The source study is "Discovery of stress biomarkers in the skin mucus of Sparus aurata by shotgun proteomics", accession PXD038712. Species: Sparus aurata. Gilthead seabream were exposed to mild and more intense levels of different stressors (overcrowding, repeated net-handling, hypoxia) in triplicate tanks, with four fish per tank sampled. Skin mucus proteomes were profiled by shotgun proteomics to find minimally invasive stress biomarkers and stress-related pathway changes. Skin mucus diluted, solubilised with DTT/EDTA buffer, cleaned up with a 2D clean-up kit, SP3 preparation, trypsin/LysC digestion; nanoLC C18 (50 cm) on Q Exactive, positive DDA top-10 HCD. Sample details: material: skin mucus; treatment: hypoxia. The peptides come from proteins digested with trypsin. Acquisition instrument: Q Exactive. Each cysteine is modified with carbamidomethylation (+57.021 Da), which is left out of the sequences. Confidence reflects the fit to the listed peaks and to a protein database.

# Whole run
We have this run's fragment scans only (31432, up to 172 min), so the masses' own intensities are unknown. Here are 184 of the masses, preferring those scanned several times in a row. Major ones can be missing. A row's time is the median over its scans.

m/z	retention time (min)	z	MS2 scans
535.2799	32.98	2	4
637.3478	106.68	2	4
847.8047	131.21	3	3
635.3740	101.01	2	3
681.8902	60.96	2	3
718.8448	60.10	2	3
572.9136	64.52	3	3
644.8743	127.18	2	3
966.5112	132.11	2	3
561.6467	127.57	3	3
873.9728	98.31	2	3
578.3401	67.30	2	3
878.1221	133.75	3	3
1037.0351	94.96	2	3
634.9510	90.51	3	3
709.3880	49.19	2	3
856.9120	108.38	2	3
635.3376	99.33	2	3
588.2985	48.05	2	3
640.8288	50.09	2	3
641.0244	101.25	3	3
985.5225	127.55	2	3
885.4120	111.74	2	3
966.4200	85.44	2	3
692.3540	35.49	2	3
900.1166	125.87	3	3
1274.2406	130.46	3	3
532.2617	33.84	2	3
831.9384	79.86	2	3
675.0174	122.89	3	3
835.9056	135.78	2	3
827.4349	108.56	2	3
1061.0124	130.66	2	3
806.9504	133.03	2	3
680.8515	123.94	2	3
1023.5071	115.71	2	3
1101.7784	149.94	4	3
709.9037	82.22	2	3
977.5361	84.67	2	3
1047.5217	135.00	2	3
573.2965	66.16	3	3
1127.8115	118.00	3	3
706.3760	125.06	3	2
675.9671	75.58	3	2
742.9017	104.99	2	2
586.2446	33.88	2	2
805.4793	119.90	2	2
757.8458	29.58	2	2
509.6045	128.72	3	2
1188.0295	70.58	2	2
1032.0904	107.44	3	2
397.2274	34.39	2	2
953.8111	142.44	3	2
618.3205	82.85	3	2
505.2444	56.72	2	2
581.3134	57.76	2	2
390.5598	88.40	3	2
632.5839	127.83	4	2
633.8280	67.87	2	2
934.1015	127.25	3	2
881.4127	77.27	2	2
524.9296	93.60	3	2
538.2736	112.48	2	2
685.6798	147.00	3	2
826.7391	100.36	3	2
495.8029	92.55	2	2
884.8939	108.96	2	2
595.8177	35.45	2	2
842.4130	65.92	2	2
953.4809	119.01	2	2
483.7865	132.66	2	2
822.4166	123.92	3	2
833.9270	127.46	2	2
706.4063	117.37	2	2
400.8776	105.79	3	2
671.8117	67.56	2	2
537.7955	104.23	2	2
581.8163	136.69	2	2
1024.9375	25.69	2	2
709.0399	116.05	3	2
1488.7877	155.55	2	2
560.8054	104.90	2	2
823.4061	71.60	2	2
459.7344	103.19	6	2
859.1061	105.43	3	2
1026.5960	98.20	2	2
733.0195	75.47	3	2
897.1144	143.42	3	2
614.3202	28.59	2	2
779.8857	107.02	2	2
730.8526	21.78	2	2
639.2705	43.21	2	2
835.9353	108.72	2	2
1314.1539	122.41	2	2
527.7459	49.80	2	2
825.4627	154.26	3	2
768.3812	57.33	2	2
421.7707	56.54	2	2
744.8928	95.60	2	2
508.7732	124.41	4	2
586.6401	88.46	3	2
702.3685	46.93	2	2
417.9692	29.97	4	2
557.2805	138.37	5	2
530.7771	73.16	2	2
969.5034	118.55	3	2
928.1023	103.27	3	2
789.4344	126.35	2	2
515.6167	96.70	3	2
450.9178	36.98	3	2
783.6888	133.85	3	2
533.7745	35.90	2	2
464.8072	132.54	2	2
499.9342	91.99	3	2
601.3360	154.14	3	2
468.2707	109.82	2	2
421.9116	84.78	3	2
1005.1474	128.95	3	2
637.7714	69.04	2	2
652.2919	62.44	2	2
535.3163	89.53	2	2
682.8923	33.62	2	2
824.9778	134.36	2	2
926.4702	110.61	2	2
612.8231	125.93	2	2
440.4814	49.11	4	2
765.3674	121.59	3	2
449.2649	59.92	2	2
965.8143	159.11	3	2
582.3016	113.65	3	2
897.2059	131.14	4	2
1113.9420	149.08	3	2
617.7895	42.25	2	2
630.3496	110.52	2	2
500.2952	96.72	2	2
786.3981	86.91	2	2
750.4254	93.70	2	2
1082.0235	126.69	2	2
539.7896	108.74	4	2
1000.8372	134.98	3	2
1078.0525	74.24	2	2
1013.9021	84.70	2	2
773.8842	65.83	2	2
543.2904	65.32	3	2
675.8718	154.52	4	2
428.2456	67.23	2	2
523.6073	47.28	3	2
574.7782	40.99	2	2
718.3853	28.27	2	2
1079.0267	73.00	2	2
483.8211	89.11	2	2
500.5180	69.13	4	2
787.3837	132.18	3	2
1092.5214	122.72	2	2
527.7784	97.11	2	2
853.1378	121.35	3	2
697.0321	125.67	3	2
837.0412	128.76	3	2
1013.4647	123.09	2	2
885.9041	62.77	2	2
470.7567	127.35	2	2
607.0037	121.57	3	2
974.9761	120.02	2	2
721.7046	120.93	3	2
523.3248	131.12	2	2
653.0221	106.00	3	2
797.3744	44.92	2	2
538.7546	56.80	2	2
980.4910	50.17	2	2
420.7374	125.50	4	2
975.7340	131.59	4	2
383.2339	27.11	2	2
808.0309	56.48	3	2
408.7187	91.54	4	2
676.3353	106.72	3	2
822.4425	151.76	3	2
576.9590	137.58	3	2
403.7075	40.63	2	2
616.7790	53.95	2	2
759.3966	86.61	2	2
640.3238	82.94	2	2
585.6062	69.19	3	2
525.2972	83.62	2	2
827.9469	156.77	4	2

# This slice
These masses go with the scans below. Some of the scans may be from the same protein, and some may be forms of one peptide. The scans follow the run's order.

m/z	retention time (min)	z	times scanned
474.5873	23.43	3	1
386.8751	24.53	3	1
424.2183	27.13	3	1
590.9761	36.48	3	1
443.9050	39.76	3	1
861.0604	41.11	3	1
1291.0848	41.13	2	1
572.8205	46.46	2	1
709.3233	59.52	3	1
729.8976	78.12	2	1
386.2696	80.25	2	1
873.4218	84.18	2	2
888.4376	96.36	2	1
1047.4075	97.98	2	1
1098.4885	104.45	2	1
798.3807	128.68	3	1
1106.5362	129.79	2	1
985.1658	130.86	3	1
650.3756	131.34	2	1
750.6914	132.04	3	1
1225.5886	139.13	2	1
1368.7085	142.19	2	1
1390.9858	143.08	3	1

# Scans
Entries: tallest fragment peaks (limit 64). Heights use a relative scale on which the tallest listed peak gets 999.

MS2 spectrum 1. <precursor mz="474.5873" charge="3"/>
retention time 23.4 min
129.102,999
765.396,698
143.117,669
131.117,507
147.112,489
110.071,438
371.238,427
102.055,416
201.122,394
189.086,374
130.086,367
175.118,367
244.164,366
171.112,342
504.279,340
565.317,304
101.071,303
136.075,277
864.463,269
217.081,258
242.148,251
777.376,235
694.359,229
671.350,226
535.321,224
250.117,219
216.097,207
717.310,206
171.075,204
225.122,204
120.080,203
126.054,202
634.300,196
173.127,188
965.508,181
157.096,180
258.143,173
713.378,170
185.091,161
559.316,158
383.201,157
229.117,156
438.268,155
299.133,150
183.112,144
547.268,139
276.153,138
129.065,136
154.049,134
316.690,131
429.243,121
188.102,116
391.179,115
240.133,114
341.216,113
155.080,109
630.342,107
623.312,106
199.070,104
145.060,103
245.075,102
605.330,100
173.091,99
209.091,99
Ion assignments:
y1 +R: 175.118
y3 +PV: 371.238
y5 +GH: 565.317
y6 +E: 694.359
y7 +A: 765.396
y7++: 383.201
y8 +V: 864.463
y9 +T: 965.508
b2 +LQ: 242.148
b2-NH3: 225.122
imm Q: 101.071
imm E: 102.055
imm H: 110.071
First choice: LQNTTVAEGHPVR, 99%
From: Palladin (PALLD, A0A671WK88)

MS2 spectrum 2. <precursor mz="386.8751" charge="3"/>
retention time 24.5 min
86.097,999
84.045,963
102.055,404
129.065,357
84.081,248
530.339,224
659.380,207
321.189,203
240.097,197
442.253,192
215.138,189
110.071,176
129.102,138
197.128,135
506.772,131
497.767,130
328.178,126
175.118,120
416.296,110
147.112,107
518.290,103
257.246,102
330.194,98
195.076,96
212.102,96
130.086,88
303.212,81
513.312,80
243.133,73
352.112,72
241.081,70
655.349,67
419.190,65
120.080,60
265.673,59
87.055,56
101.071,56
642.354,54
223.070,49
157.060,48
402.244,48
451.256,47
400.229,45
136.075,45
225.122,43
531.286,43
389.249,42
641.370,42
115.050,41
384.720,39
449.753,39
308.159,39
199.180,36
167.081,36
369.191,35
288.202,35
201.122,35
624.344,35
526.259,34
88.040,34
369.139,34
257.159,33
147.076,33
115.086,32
Ion assignments:
y1 +K: 147.112
y2 +R: 303.212
y3 +L: 416.296
y4 +N: 530.339
y4++: 265.673
y5 +E: 659.380
y5++: 330.194
y7++ +EL: 451.256
y1-H2O: 129.102
y1-NH3: 130.086
y4-NH3: 513.312
y4-NH3++: 257.159
y5-H2O: 641.370
y5-NH3: 642.354
y5-H2O++: 321.189
y7-H2O++: 442.253
y8-NH3++: 506.772
b2-H2O: 240.097
b2-NH3: 241.081
b3-H2O: 369.139
a1: 102.055
int EL-CO: 215.138
int EL-H2O: 225.122
int EL: 243.133
imm E-H2O: 84.045
imm K-NH3: 84.081
imm L/I: 86.097
imm N: 87.055
imm Q: 101.071
First choice: EQELENLRK, 99%
From: Homer scaffold protein 2 (HOMER2, A0A671Y710)

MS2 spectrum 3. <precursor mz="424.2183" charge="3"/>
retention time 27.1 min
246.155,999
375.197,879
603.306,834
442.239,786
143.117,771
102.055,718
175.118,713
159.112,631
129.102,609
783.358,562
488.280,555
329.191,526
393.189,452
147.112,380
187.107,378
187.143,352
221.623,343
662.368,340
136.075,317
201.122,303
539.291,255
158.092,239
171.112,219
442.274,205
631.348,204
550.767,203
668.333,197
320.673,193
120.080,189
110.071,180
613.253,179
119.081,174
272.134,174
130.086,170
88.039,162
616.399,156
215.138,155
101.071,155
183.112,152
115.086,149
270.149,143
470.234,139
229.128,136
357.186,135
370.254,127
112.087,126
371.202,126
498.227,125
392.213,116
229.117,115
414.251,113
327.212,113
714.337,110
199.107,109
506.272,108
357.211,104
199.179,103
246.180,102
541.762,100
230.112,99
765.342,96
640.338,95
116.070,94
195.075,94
Ion assignments:
y1 +R: 175.118
y2 +A: 246.155
y3 +E: 375.197
y4 +L: 488.280
y5 +D: 603.306
y9++: 550.767
b2 +AV: 171.112
b3 +R: 327.212
b4 +D: 442.239
b4++: 221.623
b5 +P: 539.291
b5++: 270.149
b6 +E: 668.333
b7 +D: 783.358
y1-NH3: 158.092
y2-NH3: 229.128
y3-H2O: 357.186
y6-H2O: 714.337
y9-H2O++: 541.762
b7-H2O: 765.342
a2: 143.117
a6: 640.338
int DL-CO: 201.122
int DL: 229.117
int RD: 272.134
int VRD: 371.202
int RDPE: 498.227
imm D: 88.039
imm E: 102.055
imm R-NH3: 112.087
First choice: AVRDPEDLEAR, 99%
From: Hydroxyacid-oxoacid transhydrogenase, mitochondrial (ADHFE1, A0A671TVC4)

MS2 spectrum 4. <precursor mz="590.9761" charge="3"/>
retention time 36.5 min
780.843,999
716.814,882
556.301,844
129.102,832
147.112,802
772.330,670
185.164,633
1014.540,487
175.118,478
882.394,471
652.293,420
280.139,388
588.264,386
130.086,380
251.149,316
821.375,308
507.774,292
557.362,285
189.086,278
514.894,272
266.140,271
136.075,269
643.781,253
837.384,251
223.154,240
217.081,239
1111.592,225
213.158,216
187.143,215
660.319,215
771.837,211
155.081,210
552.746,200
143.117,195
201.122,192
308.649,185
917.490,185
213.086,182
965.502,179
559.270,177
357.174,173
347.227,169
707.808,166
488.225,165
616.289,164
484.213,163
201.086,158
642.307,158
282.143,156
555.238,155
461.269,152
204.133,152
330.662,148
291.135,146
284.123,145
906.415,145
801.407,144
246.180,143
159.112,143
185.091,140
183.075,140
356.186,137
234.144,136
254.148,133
Ion assignments:
y1 +K: 147.112
y2 +V: 246.180
y3 +T: 347.227
y5 +PI: 557.362
y9: 917.490
y10 +P: 1014.540
y10++: 507.774
y11 +P: 1111.592
y11++: 556.301
b2 +HL: 251.149
b5 +NGH: 559.270
b5++: 280.139
b6 +T: 660.319
b6++: 330.662
y1-H2O: 129.102
y1-NH3: 130.086
b6-H2O: 642.307
a2: 223.154
int PPGSSE: 555.238
First choice: HLNGHTPPGSSEPITVK, 99%
From: ELAV-like protein (ELAVL1, A0A671TY45)

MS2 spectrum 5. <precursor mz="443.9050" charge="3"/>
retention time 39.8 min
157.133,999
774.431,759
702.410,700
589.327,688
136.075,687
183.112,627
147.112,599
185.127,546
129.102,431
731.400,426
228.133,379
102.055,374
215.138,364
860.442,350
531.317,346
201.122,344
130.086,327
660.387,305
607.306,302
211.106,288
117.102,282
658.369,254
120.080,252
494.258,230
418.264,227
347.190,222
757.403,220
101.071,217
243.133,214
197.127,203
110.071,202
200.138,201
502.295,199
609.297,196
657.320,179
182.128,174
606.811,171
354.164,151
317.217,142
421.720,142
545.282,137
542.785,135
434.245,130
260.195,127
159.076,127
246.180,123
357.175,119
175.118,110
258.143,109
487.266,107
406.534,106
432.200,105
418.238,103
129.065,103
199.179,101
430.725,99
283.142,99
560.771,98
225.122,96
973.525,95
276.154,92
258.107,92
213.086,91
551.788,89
Ion assignments:
y1 +K: 147.112
y3 +RD: 418.238
y4 +L: 531.317
y6 +AE: 731.400
y7 +E: 860.442
y7++: 430.725
y8 +L: 973.525
y8++: 487.266
y9++ +E: 551.788
b2 +VQ: 228.133
b3 +E: 357.175
y1-H2O: 129.102
y1-NH3: 130.086
y7-H2O++: 421.720
y9-H2O++: 542.785
y10-H2O++: 606.811
y10-NH3++: 607.306
b2-NH3: 211.106
a2: 200.138
imm Q: 101.071
imm E: 102.055
First choice: VQELEAELRDK, 99%
From: Homer scaffold protein 2 (HOMER2, A0A671Y710)
Apparently also in the isolation window: INELTGIK (2+, m/z 444.26): y2 260.195, y3 317.217, y4 418.264, y6 660.387, y7 774.431

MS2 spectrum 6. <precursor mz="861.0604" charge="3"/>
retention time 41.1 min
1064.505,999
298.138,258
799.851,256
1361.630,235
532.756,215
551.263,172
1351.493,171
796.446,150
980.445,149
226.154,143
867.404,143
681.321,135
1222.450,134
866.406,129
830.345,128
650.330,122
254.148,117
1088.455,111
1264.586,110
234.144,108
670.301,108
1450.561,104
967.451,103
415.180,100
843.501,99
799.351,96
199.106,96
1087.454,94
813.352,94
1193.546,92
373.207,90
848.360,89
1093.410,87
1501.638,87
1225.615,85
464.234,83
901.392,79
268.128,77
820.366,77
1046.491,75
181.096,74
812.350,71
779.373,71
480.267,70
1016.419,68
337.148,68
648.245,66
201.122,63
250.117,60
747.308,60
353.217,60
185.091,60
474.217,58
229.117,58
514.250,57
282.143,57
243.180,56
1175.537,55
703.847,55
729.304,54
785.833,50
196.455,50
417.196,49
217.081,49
Ion assignments:
y2 +SK: 234.144
y4 +TE: 464.234
y5 +S: 551.263
y6 +V: 650.330
y7 +E: 779.373
y8 +S: 866.406
y9 +T: 967.451
y10 +P: 1064.505
y10++: 532.756
y11 +E: 1193.546
y12 +A: 1264.586
y13 +P: 1361.630
y13++: 681.321
y17++: 867.404
b2 +VT: 201.122
b4 +TD: 417.196
b7 +SNE: 747.308
b8 +T: 848.360
y10-H2O: 1046.491
y11-H2O: 1175.537
b7-H2O: 729.304
b8-H2O: 830.345
a8: 820.366
int TP-H2O: 181.096
int SP: 185.091
int TP: 199.106
int TD: 217.081
int EV: 229.117
int PAE: 298.138
int EPTS: 415.180
int PTSEV: 514.250
First choice: VTTDSNETPTSSPAEPTSEVSTESK, 99%
From: Protein FAM83H-like (fam83ha, A0A671XJY7)

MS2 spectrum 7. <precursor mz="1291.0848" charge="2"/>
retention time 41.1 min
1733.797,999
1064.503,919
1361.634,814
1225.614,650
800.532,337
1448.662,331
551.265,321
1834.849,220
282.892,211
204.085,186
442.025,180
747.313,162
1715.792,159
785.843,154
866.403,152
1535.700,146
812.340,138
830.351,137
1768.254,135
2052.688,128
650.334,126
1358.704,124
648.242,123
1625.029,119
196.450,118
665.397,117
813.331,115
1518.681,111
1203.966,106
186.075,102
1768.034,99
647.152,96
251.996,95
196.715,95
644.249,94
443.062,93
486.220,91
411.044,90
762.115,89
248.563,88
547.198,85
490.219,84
The same neutral mass as scan 6, at another charge and at about the same time. Recurring here: that scan's b7, y5, y6, y8, y10 and y13.
Ion assignments:
y5: 551.265
y6 +V: 650.334
y8 +SE: 866.403
y10 +PT: 1064.503
y13 +PAE: 1361.634
y14 +S: 1448.662
y15 +S: 1535.700
y17 +PT: 1733.797
y18 +T: 1834.849
b7: 747.313
y15-NH3: 1518.681
b5-H2O: 486.220
b8-H2O: 830.351
First choice: VTTDSNETPTSSPAEPTSEVSTESK, 90%
From: Protein FAM83H-like (fam83ha, A0A671XJY7)

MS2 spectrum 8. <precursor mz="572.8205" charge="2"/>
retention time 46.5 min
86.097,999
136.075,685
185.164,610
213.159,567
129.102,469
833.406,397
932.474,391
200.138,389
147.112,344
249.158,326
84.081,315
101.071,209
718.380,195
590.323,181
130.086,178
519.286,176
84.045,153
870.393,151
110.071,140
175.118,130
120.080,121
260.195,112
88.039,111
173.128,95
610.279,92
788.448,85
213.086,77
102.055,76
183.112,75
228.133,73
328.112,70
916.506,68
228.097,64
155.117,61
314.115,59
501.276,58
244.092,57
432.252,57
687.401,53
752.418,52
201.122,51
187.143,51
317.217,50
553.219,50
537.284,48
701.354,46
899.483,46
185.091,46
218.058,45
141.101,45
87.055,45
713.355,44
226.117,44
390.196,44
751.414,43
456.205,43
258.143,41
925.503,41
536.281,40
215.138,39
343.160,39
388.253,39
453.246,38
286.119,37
Ion assignments:
y1 +R: 175.118
y4 +GLS: 432.252
y5 +S: 519.286
y6 +A: 590.323
y7 +Q: 718.380
y8 +D: 833.406
y9 +V: 932.474
b2 +VL: 213.159
y5-H2O: 501.276
y7-NH3: 701.354
a2: 185.164
int SGL: 258.143
int VDQ: 343.160
imm Q-NH3: 84.045
imm L/I: 86.097
imm D: 88.039
imm Q: 101.071
First choice: VLVDQASGLSR, 99%
From: ELAV-like protein (ELAVL1, A0A671TY45)

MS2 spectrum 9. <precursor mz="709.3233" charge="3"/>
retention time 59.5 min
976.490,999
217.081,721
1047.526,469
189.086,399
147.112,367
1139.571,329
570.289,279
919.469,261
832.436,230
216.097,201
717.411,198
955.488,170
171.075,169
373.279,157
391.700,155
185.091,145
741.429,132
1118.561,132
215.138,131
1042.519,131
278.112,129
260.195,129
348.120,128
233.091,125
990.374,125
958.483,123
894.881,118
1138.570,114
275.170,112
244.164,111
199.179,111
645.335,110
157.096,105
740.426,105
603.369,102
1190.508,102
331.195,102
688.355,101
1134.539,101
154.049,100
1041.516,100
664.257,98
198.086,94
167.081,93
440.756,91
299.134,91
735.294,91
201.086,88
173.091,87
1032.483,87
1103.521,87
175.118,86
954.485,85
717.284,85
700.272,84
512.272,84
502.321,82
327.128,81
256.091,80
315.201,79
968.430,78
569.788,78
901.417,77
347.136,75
Ion assignments:
y1 +K: 147.112
y2 +L: 260.195
y3 +L: 373.279
y4 +E: 502.321
y5 +T: 603.369
y6 +N: 717.411
y7 +D: 832.436
y8 +S: 919.469
y9 +G: 976.490
y10 +A: 1047.526
y11 +A: 1118.561
b2 +SE: 217.081
b3 +M: 348.120
b6 +SQT: 664.257
b7 +A: 735.294
y9-H2O: 958.483
b7-H2O: 717.284
b10-H2O: 990.374
a2: 189.086
int TA: 173.091
int SQ-H2O: 198.086
int AE: 201.086
int SQ: 216.097
int MSQ: 347.136
First choice: SEMSQTAEGSAAGSDNTELLK, 99%
From: General vesicular transport factor p115 (USO1, A0A671WMY0)

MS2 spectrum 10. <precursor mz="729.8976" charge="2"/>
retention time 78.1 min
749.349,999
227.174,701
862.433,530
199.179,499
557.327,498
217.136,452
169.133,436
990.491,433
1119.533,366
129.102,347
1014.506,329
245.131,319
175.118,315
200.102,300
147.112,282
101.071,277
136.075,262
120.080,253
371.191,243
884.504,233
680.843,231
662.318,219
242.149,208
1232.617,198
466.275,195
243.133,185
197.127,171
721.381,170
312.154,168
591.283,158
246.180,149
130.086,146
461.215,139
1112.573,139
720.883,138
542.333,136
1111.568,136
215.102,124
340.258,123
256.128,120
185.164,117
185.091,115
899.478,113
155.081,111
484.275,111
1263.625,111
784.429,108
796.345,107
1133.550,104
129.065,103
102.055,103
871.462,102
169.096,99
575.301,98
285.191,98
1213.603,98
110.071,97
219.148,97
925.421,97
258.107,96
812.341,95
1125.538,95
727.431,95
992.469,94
Ion assignments:
y1 +R: 175.118
y5: 591.283
y6 +A: 662.318
y7 +S: 749.349
y8 +I: 862.433
y9 +Q: 990.491
y10 +E: 1119.533
y11 +L: 1232.617
b2 +LL: 227.174
b3 +L: 340.258
a2: 199.179
parent-H2O++: 720.883
parent-NH3++: 721.381
int LEQ: 371.191
int LLEQ: 484.275
imm Q: 101.071
imm E: 102.055
First choice: LLLEQISANSQSR, 99%
From: Protein FAM83H-like (fam83ha, A0A671XJY7)

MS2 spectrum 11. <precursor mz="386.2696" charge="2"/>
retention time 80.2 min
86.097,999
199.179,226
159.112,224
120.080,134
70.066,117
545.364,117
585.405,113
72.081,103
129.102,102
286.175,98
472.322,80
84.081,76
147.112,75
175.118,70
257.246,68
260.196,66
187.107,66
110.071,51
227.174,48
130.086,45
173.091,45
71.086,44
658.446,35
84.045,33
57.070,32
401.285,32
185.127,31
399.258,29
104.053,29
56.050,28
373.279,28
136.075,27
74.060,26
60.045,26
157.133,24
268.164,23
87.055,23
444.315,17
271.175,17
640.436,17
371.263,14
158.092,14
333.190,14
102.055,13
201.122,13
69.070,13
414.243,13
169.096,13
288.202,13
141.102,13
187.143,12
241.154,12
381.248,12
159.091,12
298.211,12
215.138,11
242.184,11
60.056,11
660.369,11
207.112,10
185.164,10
Ion assignments:
y1 +K: 147.112
y2 +L: 260.196
y3 +L: 373.279
y4 +A: 444.315
y5 +T: 545.364
y6 +L: 658.446
b2 +LL: 227.174
b4 +TA: 399.258
y1-H2O: 129.102
y1-NH3: 130.086
y2-H2O: 242.184
y6-H2O: 640.436
b4-H2O: 381.248
a2: 199.179
a4: 371.263
int AL-CO: 157.133
int TA: 173.091
int AL: 185.127
int LT-CO: 187.143
int LT: 215.138
int LTA-H2O: 268.164
int LTA: 286.175
int ALL: 298.211
imm T: 74.060
imm K-NH3: 84.081
imm L/I: 86.097
First choice: LLTALLK, 90%; IITALIK, 5%
From: General vesicular transport factor p115 (USO1, A0A671WMY0)

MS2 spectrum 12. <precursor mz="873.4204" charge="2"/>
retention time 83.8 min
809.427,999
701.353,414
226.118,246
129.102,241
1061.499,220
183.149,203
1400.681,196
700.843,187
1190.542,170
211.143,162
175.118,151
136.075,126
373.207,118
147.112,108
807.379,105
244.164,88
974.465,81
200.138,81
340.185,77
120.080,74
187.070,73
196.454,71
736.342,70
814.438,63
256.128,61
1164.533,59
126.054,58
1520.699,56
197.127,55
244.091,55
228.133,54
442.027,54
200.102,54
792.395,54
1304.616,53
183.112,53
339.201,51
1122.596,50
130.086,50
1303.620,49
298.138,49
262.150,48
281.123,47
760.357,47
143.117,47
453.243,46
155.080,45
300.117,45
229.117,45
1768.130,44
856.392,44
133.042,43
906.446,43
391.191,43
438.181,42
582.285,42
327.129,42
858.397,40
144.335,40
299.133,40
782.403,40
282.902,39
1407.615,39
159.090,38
Ion assignments:
y1 +R: 175.118
y2 +S: 262.150
y3 +E: 391.191
y6 +PNV: 701.353
y7 +L: 814.438
y8 +C: 974.465
y9 +S: 1061.499
y10 +E: 1190.542
y11 +L: 1303.620
y12 +P: 1400.681
y12++: 700.843
b2 +AD: 187.070
b3 +G: 244.091
b4-H2O: 327.129
int GTP: 256.128
int PLE: 340.185
imm C(cam): 133.042
y11 M+1: 1304.616
First choice: ADGTPLESCLPNVESR as its M+1 isotope, 90%
From: Protein FAM83H-like (fam83ha, A0A671XJY7)

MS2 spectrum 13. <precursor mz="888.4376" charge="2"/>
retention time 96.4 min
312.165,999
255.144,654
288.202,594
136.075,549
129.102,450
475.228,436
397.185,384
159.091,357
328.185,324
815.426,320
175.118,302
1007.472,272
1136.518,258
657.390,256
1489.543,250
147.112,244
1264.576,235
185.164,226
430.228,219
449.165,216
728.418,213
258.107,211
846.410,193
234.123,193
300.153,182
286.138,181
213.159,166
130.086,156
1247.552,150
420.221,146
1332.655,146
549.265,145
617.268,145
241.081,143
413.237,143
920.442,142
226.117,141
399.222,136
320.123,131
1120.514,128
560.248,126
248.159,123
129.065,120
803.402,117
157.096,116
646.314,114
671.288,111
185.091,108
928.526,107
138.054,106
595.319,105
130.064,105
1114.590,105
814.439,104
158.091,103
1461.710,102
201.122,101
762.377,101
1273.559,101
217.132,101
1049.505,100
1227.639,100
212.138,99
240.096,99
Ion assignments:
y1 +K: 147.112
y3 +SW: 420.221
y4 +E: 549.265
y6 +NV: 762.377
y8 +SA: 920.442
y9 +S: 1007.472
y10 +E: 1136.518
y11 +Q: 1264.576
b2 +LV: 213.159
b3 +D: 328.185
b4 +A: 399.222
y1-H2O: 129.102
y1-NH3: 130.086
y10-NH3++: 560.248
y11-NH3: 1247.552
a2: 185.164
int VDA: 286.138
int DAL: 300.153
imm W: 159.091
First choice: LVDALQESSANVESWK, 90%
From: Homer scaffold protein 2 (HOMER2, A0A671Y710)

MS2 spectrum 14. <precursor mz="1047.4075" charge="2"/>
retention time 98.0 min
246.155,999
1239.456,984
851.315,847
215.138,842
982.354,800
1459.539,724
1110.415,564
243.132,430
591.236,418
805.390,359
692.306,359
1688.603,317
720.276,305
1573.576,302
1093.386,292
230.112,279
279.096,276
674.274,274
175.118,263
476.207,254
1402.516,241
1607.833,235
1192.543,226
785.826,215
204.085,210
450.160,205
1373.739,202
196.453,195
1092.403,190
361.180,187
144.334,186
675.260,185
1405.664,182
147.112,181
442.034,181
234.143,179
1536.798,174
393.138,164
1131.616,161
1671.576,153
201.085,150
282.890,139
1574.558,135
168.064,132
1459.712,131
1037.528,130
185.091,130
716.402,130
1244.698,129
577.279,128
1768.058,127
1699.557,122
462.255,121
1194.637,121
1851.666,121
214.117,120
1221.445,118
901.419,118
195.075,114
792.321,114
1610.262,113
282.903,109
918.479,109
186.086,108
Ion assignments:
y1 +R: 175.118
y2 +A: 246.155
y3 +D: 361.180
y4 +D: 476.207
y5 +D: 591.236
y6 +E: 720.276
y7 +M: 851.315
y8 +M: 982.354
y9 +Q: 1110.415
y10 +E: 1239.456
y11 +Y: 1402.516
y12 +G: 1459.539
y13 +N: 1573.576
y14 +D: 1688.603
y15 +Y: 1851.666
b2 +EL: 243.132
y9-H2O: 1092.403
y9-NH3: 1093.386
y10-H2O: 1221.445
y14-NH3: 1671.576
b6-H2O: 674.274
b6-NH3: 675.260
a2: 215.138
int YD: 279.096
int YDN: 393.138
int YDNG: 450.160
First choice: ELYDNGYEQMMEDDDAR, 99%
From: ELAV-like protein (ELAVL1, A0A671TY45)

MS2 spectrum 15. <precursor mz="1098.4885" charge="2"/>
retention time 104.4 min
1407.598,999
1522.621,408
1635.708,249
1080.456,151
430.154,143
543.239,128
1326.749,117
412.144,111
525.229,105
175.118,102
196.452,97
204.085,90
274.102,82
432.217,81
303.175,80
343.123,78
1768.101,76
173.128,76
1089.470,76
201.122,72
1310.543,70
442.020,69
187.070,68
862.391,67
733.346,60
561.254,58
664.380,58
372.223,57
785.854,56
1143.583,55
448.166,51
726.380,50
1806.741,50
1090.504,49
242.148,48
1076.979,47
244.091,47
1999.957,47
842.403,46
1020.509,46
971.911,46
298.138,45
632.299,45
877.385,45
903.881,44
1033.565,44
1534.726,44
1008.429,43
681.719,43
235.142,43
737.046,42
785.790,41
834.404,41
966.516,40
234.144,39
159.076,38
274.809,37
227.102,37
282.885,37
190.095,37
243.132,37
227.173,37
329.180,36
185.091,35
Ion assignments:
y1 +R: 175.118
y2 +Q: 303.175
y3 +E: 432.217
y5 +AE: 632.299
y6 +T: 733.346
y7 +E: 862.391
y9 +SM: 1080.456
y11 +TE: 1310.543
y12 +P: 1407.598
y13 +D: 1522.621
b2 +DA: 187.070
b3 +S: 274.102
b5 +SS: 448.166
b6 +I: 561.254
b16: 1635.708
b4-H2O: 343.123
b5-H2O: 430.154
b6-H2O: 543.239
a2: 159.076
parent-H2O++: 1089.470
int SI-CO: 173.128
int SI: 201.122
int IL: 227.173
First choice: DASSSILDPTESMETAEEQR, 99%
From: Mini-chromosome maintenance complex-binding protein (MCMBP, A0A671XTQ0)

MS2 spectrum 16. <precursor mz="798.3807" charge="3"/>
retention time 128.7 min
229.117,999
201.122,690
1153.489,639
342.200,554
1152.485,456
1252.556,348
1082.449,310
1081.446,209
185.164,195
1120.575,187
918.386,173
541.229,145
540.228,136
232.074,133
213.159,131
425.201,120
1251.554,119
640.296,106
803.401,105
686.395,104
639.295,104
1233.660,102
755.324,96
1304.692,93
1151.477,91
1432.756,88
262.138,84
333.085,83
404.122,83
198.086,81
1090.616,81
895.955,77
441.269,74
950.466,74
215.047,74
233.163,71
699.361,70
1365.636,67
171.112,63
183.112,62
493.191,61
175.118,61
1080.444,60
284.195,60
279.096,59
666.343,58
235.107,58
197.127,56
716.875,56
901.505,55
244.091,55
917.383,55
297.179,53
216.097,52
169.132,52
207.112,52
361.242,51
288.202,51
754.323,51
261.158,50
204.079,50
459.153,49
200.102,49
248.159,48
Ion assignments:
y5: 666.343
y6 +H: 803.401
y7 +F: 950.466
y9 +GL: 1120.575
y10 +L: 1233.660
y11 +A: 1304.692
y13 +GA: 1432.756
y13++: 716.875
y17++: 895.955
b2 +AC: 232.074
b4 +GD: 404.122
a2: 204.079
First choice: ACGDAQSAAEGAALGLFHYDQLK, 90%
From: Cytosol aminopeptidase (LAP3, A0A671YJU8)

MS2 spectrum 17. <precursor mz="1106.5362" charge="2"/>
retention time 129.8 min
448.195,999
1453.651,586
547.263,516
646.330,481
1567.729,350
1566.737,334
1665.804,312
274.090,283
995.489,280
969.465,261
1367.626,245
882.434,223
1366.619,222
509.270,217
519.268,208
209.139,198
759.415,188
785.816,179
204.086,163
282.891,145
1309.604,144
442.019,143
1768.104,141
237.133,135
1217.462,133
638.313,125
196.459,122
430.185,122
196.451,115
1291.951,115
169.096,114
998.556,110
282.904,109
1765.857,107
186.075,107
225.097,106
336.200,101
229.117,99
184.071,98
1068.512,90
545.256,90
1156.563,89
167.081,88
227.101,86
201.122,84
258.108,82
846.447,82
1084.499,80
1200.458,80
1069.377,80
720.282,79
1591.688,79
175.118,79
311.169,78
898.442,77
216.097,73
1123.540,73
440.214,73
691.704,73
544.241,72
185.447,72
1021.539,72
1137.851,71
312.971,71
Ion assignments:
y5: 509.270
y6 +E: 638.313
y8 +PF: 882.434
y9 +S: 969.465
y10 +D: 1084.499
y12 +PQ: 1309.604
y13 +G: 1366.619
y14 +S: 1453.651
y15 +I: 1566.737
y16 +V: 1665.804
b3 +YFH: 448.195
b4 +V: 547.263
b5 +V: 646.330
b6 +I: 759.415
b7 +S: 846.447
b3-H2O: 430.185
a4: 519.268
int IS: 201.122
int HV-CO: 209.139
int GGT: 216.097
int HV: 237.133
int HVV: 336.200
y13 M+1: 1367.626
y15 M+1: 1567.729
First choice: YFHVVISGPQDSPFEGGTFK, 99%
From: Ubiquitin conjugating enzyme E2 N (ube2nb, A0A671UJB4)

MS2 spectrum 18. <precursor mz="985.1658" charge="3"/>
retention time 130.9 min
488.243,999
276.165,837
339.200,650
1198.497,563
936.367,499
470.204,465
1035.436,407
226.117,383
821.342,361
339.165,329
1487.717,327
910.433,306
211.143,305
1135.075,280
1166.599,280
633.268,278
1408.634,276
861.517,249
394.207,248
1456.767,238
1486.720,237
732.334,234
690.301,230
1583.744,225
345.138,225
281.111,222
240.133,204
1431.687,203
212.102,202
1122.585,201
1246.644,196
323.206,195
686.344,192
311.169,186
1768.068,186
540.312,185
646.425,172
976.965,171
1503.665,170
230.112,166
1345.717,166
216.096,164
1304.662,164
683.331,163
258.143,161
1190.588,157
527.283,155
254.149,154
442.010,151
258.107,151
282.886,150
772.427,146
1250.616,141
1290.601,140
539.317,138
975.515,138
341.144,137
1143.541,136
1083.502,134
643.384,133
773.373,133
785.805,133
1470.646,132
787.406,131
Ion assignments:
y2 +TR: 276.165
y4 +PD: 488.243
y6 +SD: 690.301
y7 +M: 821.342
y8 +D: 936.367
y9 +V: 1035.436
y10 +Y: 1198.497
y12 +PL: 1408.634
y20++: 1135.075
b3 +TDQ: 345.138
b6 +PIQ: 683.331
b14++: 772.427
y21-NH3++: 1190.588
y22-H2O++: 1246.644
b20-H2O++: 1122.585
b21-NH3++: 1166.599
int PPK: 323.206
int QPI: 339.200
int DQP: 341.144
int PLLTN: 539.317
int PPKPLL: 646.425
First choice: TDQPIQPPKPLLTNPLYVDMSDPDTR as its M+2 isotope, 90%
From: Protein FAM83H-like (fam83ha, A0A671XJY7)

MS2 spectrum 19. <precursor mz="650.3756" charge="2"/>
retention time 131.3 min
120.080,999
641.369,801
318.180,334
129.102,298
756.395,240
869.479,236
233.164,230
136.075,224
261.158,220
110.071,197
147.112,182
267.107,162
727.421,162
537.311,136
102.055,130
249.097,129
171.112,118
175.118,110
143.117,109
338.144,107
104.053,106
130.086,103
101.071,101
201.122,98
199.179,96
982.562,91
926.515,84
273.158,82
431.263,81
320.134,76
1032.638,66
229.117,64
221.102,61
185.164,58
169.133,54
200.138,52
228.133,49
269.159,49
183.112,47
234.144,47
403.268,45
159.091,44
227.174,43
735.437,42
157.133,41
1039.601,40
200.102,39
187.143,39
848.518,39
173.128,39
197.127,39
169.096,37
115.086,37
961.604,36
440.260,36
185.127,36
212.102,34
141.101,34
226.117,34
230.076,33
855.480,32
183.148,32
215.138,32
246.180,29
Ion assignments:
y1 +R: 175.118
y6: 641.369
y7 +D: 756.395
y8 +I: 869.479
y9 +L: 982.562
b2 +GL: 171.112
b3 +F: 318.180
b4 +L: 431.263
a2: 143.117
a4: 403.268
int LI-CO: 199.179
int ID-CO: 201.122
int PN: 212.102
int LI: 227.174
int ID: 229.117
int LF-CO: 233.164
int LF: 261.158
imm F: 120.080
First choice: GLFLIDPNGVVR, 99%
From: Thioredoxin-dependent peroxide reductase, mitochondrial (PRDX3, A0A671XM95)

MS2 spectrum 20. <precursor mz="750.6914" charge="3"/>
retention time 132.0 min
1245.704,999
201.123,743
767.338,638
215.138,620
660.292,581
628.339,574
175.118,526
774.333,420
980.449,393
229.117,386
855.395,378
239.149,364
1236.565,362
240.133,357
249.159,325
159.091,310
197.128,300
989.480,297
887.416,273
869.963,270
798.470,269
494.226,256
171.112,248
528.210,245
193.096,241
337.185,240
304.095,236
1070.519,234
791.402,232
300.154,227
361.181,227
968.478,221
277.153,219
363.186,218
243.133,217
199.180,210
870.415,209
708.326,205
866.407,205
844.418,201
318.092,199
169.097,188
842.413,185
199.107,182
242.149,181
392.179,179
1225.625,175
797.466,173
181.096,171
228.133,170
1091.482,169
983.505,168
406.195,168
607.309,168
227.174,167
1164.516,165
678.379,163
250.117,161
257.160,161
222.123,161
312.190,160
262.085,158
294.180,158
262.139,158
Ion assignments:
y2 +DK: 262.139
y3 +T: 363.186
y4 +M: 494.226
y5 +L: 607.309
y6 +C: 767.338
y7 +V: 866.407
y8 +N: 980.449
y11 +GAQ: 1236.565
b2 +EI: 243.133
b3 +G: 300.154
y9-NH3: 1091.482
b5-H2O: 528.210
a2: 215.138
int LGA: 242.149
int GMD: 304.095
First choice: EIGMDLQNLGAQNVCLMTDK, 99%
From: Hydroxyacid-oxoacid transhydrogenase, mitochondrial (ADHFE1, A0A671TVC4)
Apparently also in the isolation window: VAGHSLGYGFVNYLNPSDADR (3+, m/z 751.36): b2 171.112, y1 175.118, b3 228.133, y3 361.181, y6 660.292, y7 774.333, b9 842.413, y8 887.416, b10 989.480, y10 1164.516

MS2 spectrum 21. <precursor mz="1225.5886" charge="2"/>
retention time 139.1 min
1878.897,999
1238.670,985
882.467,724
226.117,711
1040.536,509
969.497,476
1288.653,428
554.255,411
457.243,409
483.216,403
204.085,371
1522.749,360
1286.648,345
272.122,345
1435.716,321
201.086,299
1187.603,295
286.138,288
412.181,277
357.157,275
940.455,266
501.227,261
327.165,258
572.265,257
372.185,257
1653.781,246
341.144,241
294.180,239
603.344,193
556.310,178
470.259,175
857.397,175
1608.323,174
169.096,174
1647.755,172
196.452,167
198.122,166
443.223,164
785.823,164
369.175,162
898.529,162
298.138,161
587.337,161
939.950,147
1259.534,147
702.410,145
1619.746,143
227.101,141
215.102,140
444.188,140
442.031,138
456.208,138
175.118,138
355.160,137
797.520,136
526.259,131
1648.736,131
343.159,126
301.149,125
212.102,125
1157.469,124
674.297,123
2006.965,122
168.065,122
Ion assignments:
y2 +FK: 294.180
y3 +Y: 457.243
y4 +V: 556.310
y7 +PTQ: 882.467
y8 +S: 969.497
y9 +A: 1040.536
y10 +F: 1187.603
y11 +T: 1288.653
y12 +F: 1435.716
y13 +S: 1522.749
y14 +M: 1653.781
y16 +PQ: 1878.897
y16++: 939.950
y18 +GA: 2006.965
b2 +AE: 201.086
b3 +A: 272.122
b4 +A: 343.159
b6 +TG: 501.227
b7 +A: 572.265
b6-H2O: 483.216
b7-H2O: 554.255
b17-NH3: 1648.736
int AP: 169.096
int PQ-CO: 198.122
int PQ: 226.117
int SPT: 286.138
int AATG: 301.149
int PTQ: 327.165
int PQM: 357.157
int PQMS: 444.188
y16++ M+1: 940.455
First choice: AEAATGAPQMSFTFASPTQVYFK, 99%
From: ATP synthase F(1) complex subunit delta, mitochondrial (ATP5D, A0A0F6MX51)

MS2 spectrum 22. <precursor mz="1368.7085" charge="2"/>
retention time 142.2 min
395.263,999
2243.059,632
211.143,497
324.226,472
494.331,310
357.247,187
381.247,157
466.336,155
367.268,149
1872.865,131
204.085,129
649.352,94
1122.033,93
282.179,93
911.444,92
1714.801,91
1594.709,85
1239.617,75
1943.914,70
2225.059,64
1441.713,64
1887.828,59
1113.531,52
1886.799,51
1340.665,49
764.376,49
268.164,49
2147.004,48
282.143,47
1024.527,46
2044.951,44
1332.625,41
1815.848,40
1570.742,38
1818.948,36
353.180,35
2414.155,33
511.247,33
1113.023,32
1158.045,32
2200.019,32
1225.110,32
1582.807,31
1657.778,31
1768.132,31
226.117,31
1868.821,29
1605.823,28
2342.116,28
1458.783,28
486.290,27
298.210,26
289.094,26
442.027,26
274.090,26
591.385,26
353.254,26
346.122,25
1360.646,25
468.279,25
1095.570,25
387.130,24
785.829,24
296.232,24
Ion assignments:
y3 +PLK: 357.247
y4 +E: 486.290
y5 +Y: 649.352
y6 +D: 764.376
y7 +F: 911.444
y8 +I: 1024.527
y9 +A: 1095.570
y11 +GS: 1239.617
y12 +T: 1340.665
y13 +T: 1441.713
y14 +E: 1570.742
y15 +S: 1657.778
y16 +G: 1714.801
y17 +T: 1815.848
y18 +G: 1872.865
y19 +A: 1943.914
y20 +T: 2044.951
y22 +PT: 2243.059
y22++: 1122.033
y23 +V: 2342.116
b2 +PL: 211.143
b3 +I: 324.226
b4 +A: 395.263
b5 +V: 494.331
b6 +P: 591.385
y4-H2O: 468.279
y22-H2O: 2225.059
y22-H2O++: 1113.023
a3: 296.232
a4: 367.268
a5: 466.336
int AVP: 268.164
int LIA: 298.210
int IAVP: 381.247
y22-H2O++ M+1: 1113.531
First choice: PLIAVPTTAGTGSETTGSAIFDYEPLK, 99%
From: Hydroxyacid-oxoacid transhydrogenase, mitochondrial (ADHFE1, A0A671TVC4)

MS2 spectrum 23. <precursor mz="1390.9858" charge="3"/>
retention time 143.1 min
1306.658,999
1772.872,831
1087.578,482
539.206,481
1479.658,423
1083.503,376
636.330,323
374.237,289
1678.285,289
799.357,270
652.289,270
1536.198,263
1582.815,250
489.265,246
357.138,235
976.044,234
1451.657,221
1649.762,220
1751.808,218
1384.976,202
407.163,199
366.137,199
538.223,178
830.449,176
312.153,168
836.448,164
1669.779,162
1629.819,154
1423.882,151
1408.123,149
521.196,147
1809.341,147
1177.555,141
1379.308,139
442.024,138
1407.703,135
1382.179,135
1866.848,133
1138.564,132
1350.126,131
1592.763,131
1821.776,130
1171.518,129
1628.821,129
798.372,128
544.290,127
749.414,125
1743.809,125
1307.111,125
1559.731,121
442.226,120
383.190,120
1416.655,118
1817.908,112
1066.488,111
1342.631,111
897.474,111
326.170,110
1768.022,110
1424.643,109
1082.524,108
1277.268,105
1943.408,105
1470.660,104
Ion assignments: none made
First choice: no peptide assigned

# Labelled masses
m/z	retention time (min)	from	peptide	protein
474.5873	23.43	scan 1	LQNTTVAEGHPVR	PALLD
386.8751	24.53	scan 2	EQELENLRK	HOMER2
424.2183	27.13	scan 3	AVRDPEDLEAR	ADHFE1
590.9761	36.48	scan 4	HLNGHTPPGSSEPITVK	ELAVL1
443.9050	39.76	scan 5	VQELEAELRDK	HOMER2
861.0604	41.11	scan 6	VTTDSNETPTSSPAEPTSEVSTESK	fam83ha
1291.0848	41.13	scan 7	VTTDSNETPTSSPAEPTSEVSTESK	fam83ha
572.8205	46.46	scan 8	VLVDQASGLSR	ELAVL1
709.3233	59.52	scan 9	SEMSQTAEGSAAGSDNTELLK	USO1
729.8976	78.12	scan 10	LLLEQISANSQSR	fam83ha
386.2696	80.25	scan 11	LLTALLK	USO1
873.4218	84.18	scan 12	ADGTPLESCLPNVESR as its M+1 isotope	fam83ha
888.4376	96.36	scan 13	LVDALQESSANVESWK	HOMER2
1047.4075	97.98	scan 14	ELYDNGYEQMMEDDDAR	ELAVL1
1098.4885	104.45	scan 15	DASSSILDPTESMETAEEQR	MCMBP
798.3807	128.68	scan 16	ACGDAQSAAEGAALGLFHYDQLK	LAP3
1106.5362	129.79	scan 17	YFHVVISGPQDSPFEGGTFK	ube2nb
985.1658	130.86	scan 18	TDQPIQPPKPLLTNPLYVDMSDPDTR as its M+2 isotope	fam83ha
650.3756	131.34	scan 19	GLFLIDPNGVVR	PRDX3
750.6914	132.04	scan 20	EIGMDLQNLGAQNVCLMTDK	ADHFE1
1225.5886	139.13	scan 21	AEAATGAPQMSFTFASPTQVYFK	ATP5D
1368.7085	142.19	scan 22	PLIAVPTTAGTGSETTGSAIFDYEPLK	ADHFE1
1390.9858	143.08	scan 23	unknown	-

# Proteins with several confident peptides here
- Scans 2, 5 and 13: 3 peptides of Homer scaffold protein 2 (HOMER2, A0A671Y710). These scans cover residues 209-224 and 265-284 of its 366 residues.
- Scans 3, 20 and 22: 3 peptides of Hydroxyacid-oxoacid transhydrogenase, mitochondrial (ADHFE1, A0A671TVC4). These scans cover residues 95-114, 212-238 and 329-339 of its 499 residues.
- Scans 4, 8 and 14: 3 peptides of ELAV-like protein (ELAVL1, A0A671TY45). These scans cover residues 21-37, 155-165 and 184-200 of its 342 residues.
- Scans 6, 7, 10, 12 and 18: 4 peptides of Protein FAM83H-like (fam83ha, A0A671XJY7). These scans cover residues 843-868, 1212-1227, 1338-1362 and 1487-1499 of its 1568 residues.
- Scans 9 and 11: 2 peptides of General vesicular transport factor p115 (USO1, A0A671WMY0). These scans cover residues 167-173 and 782-802 of its 967 residues.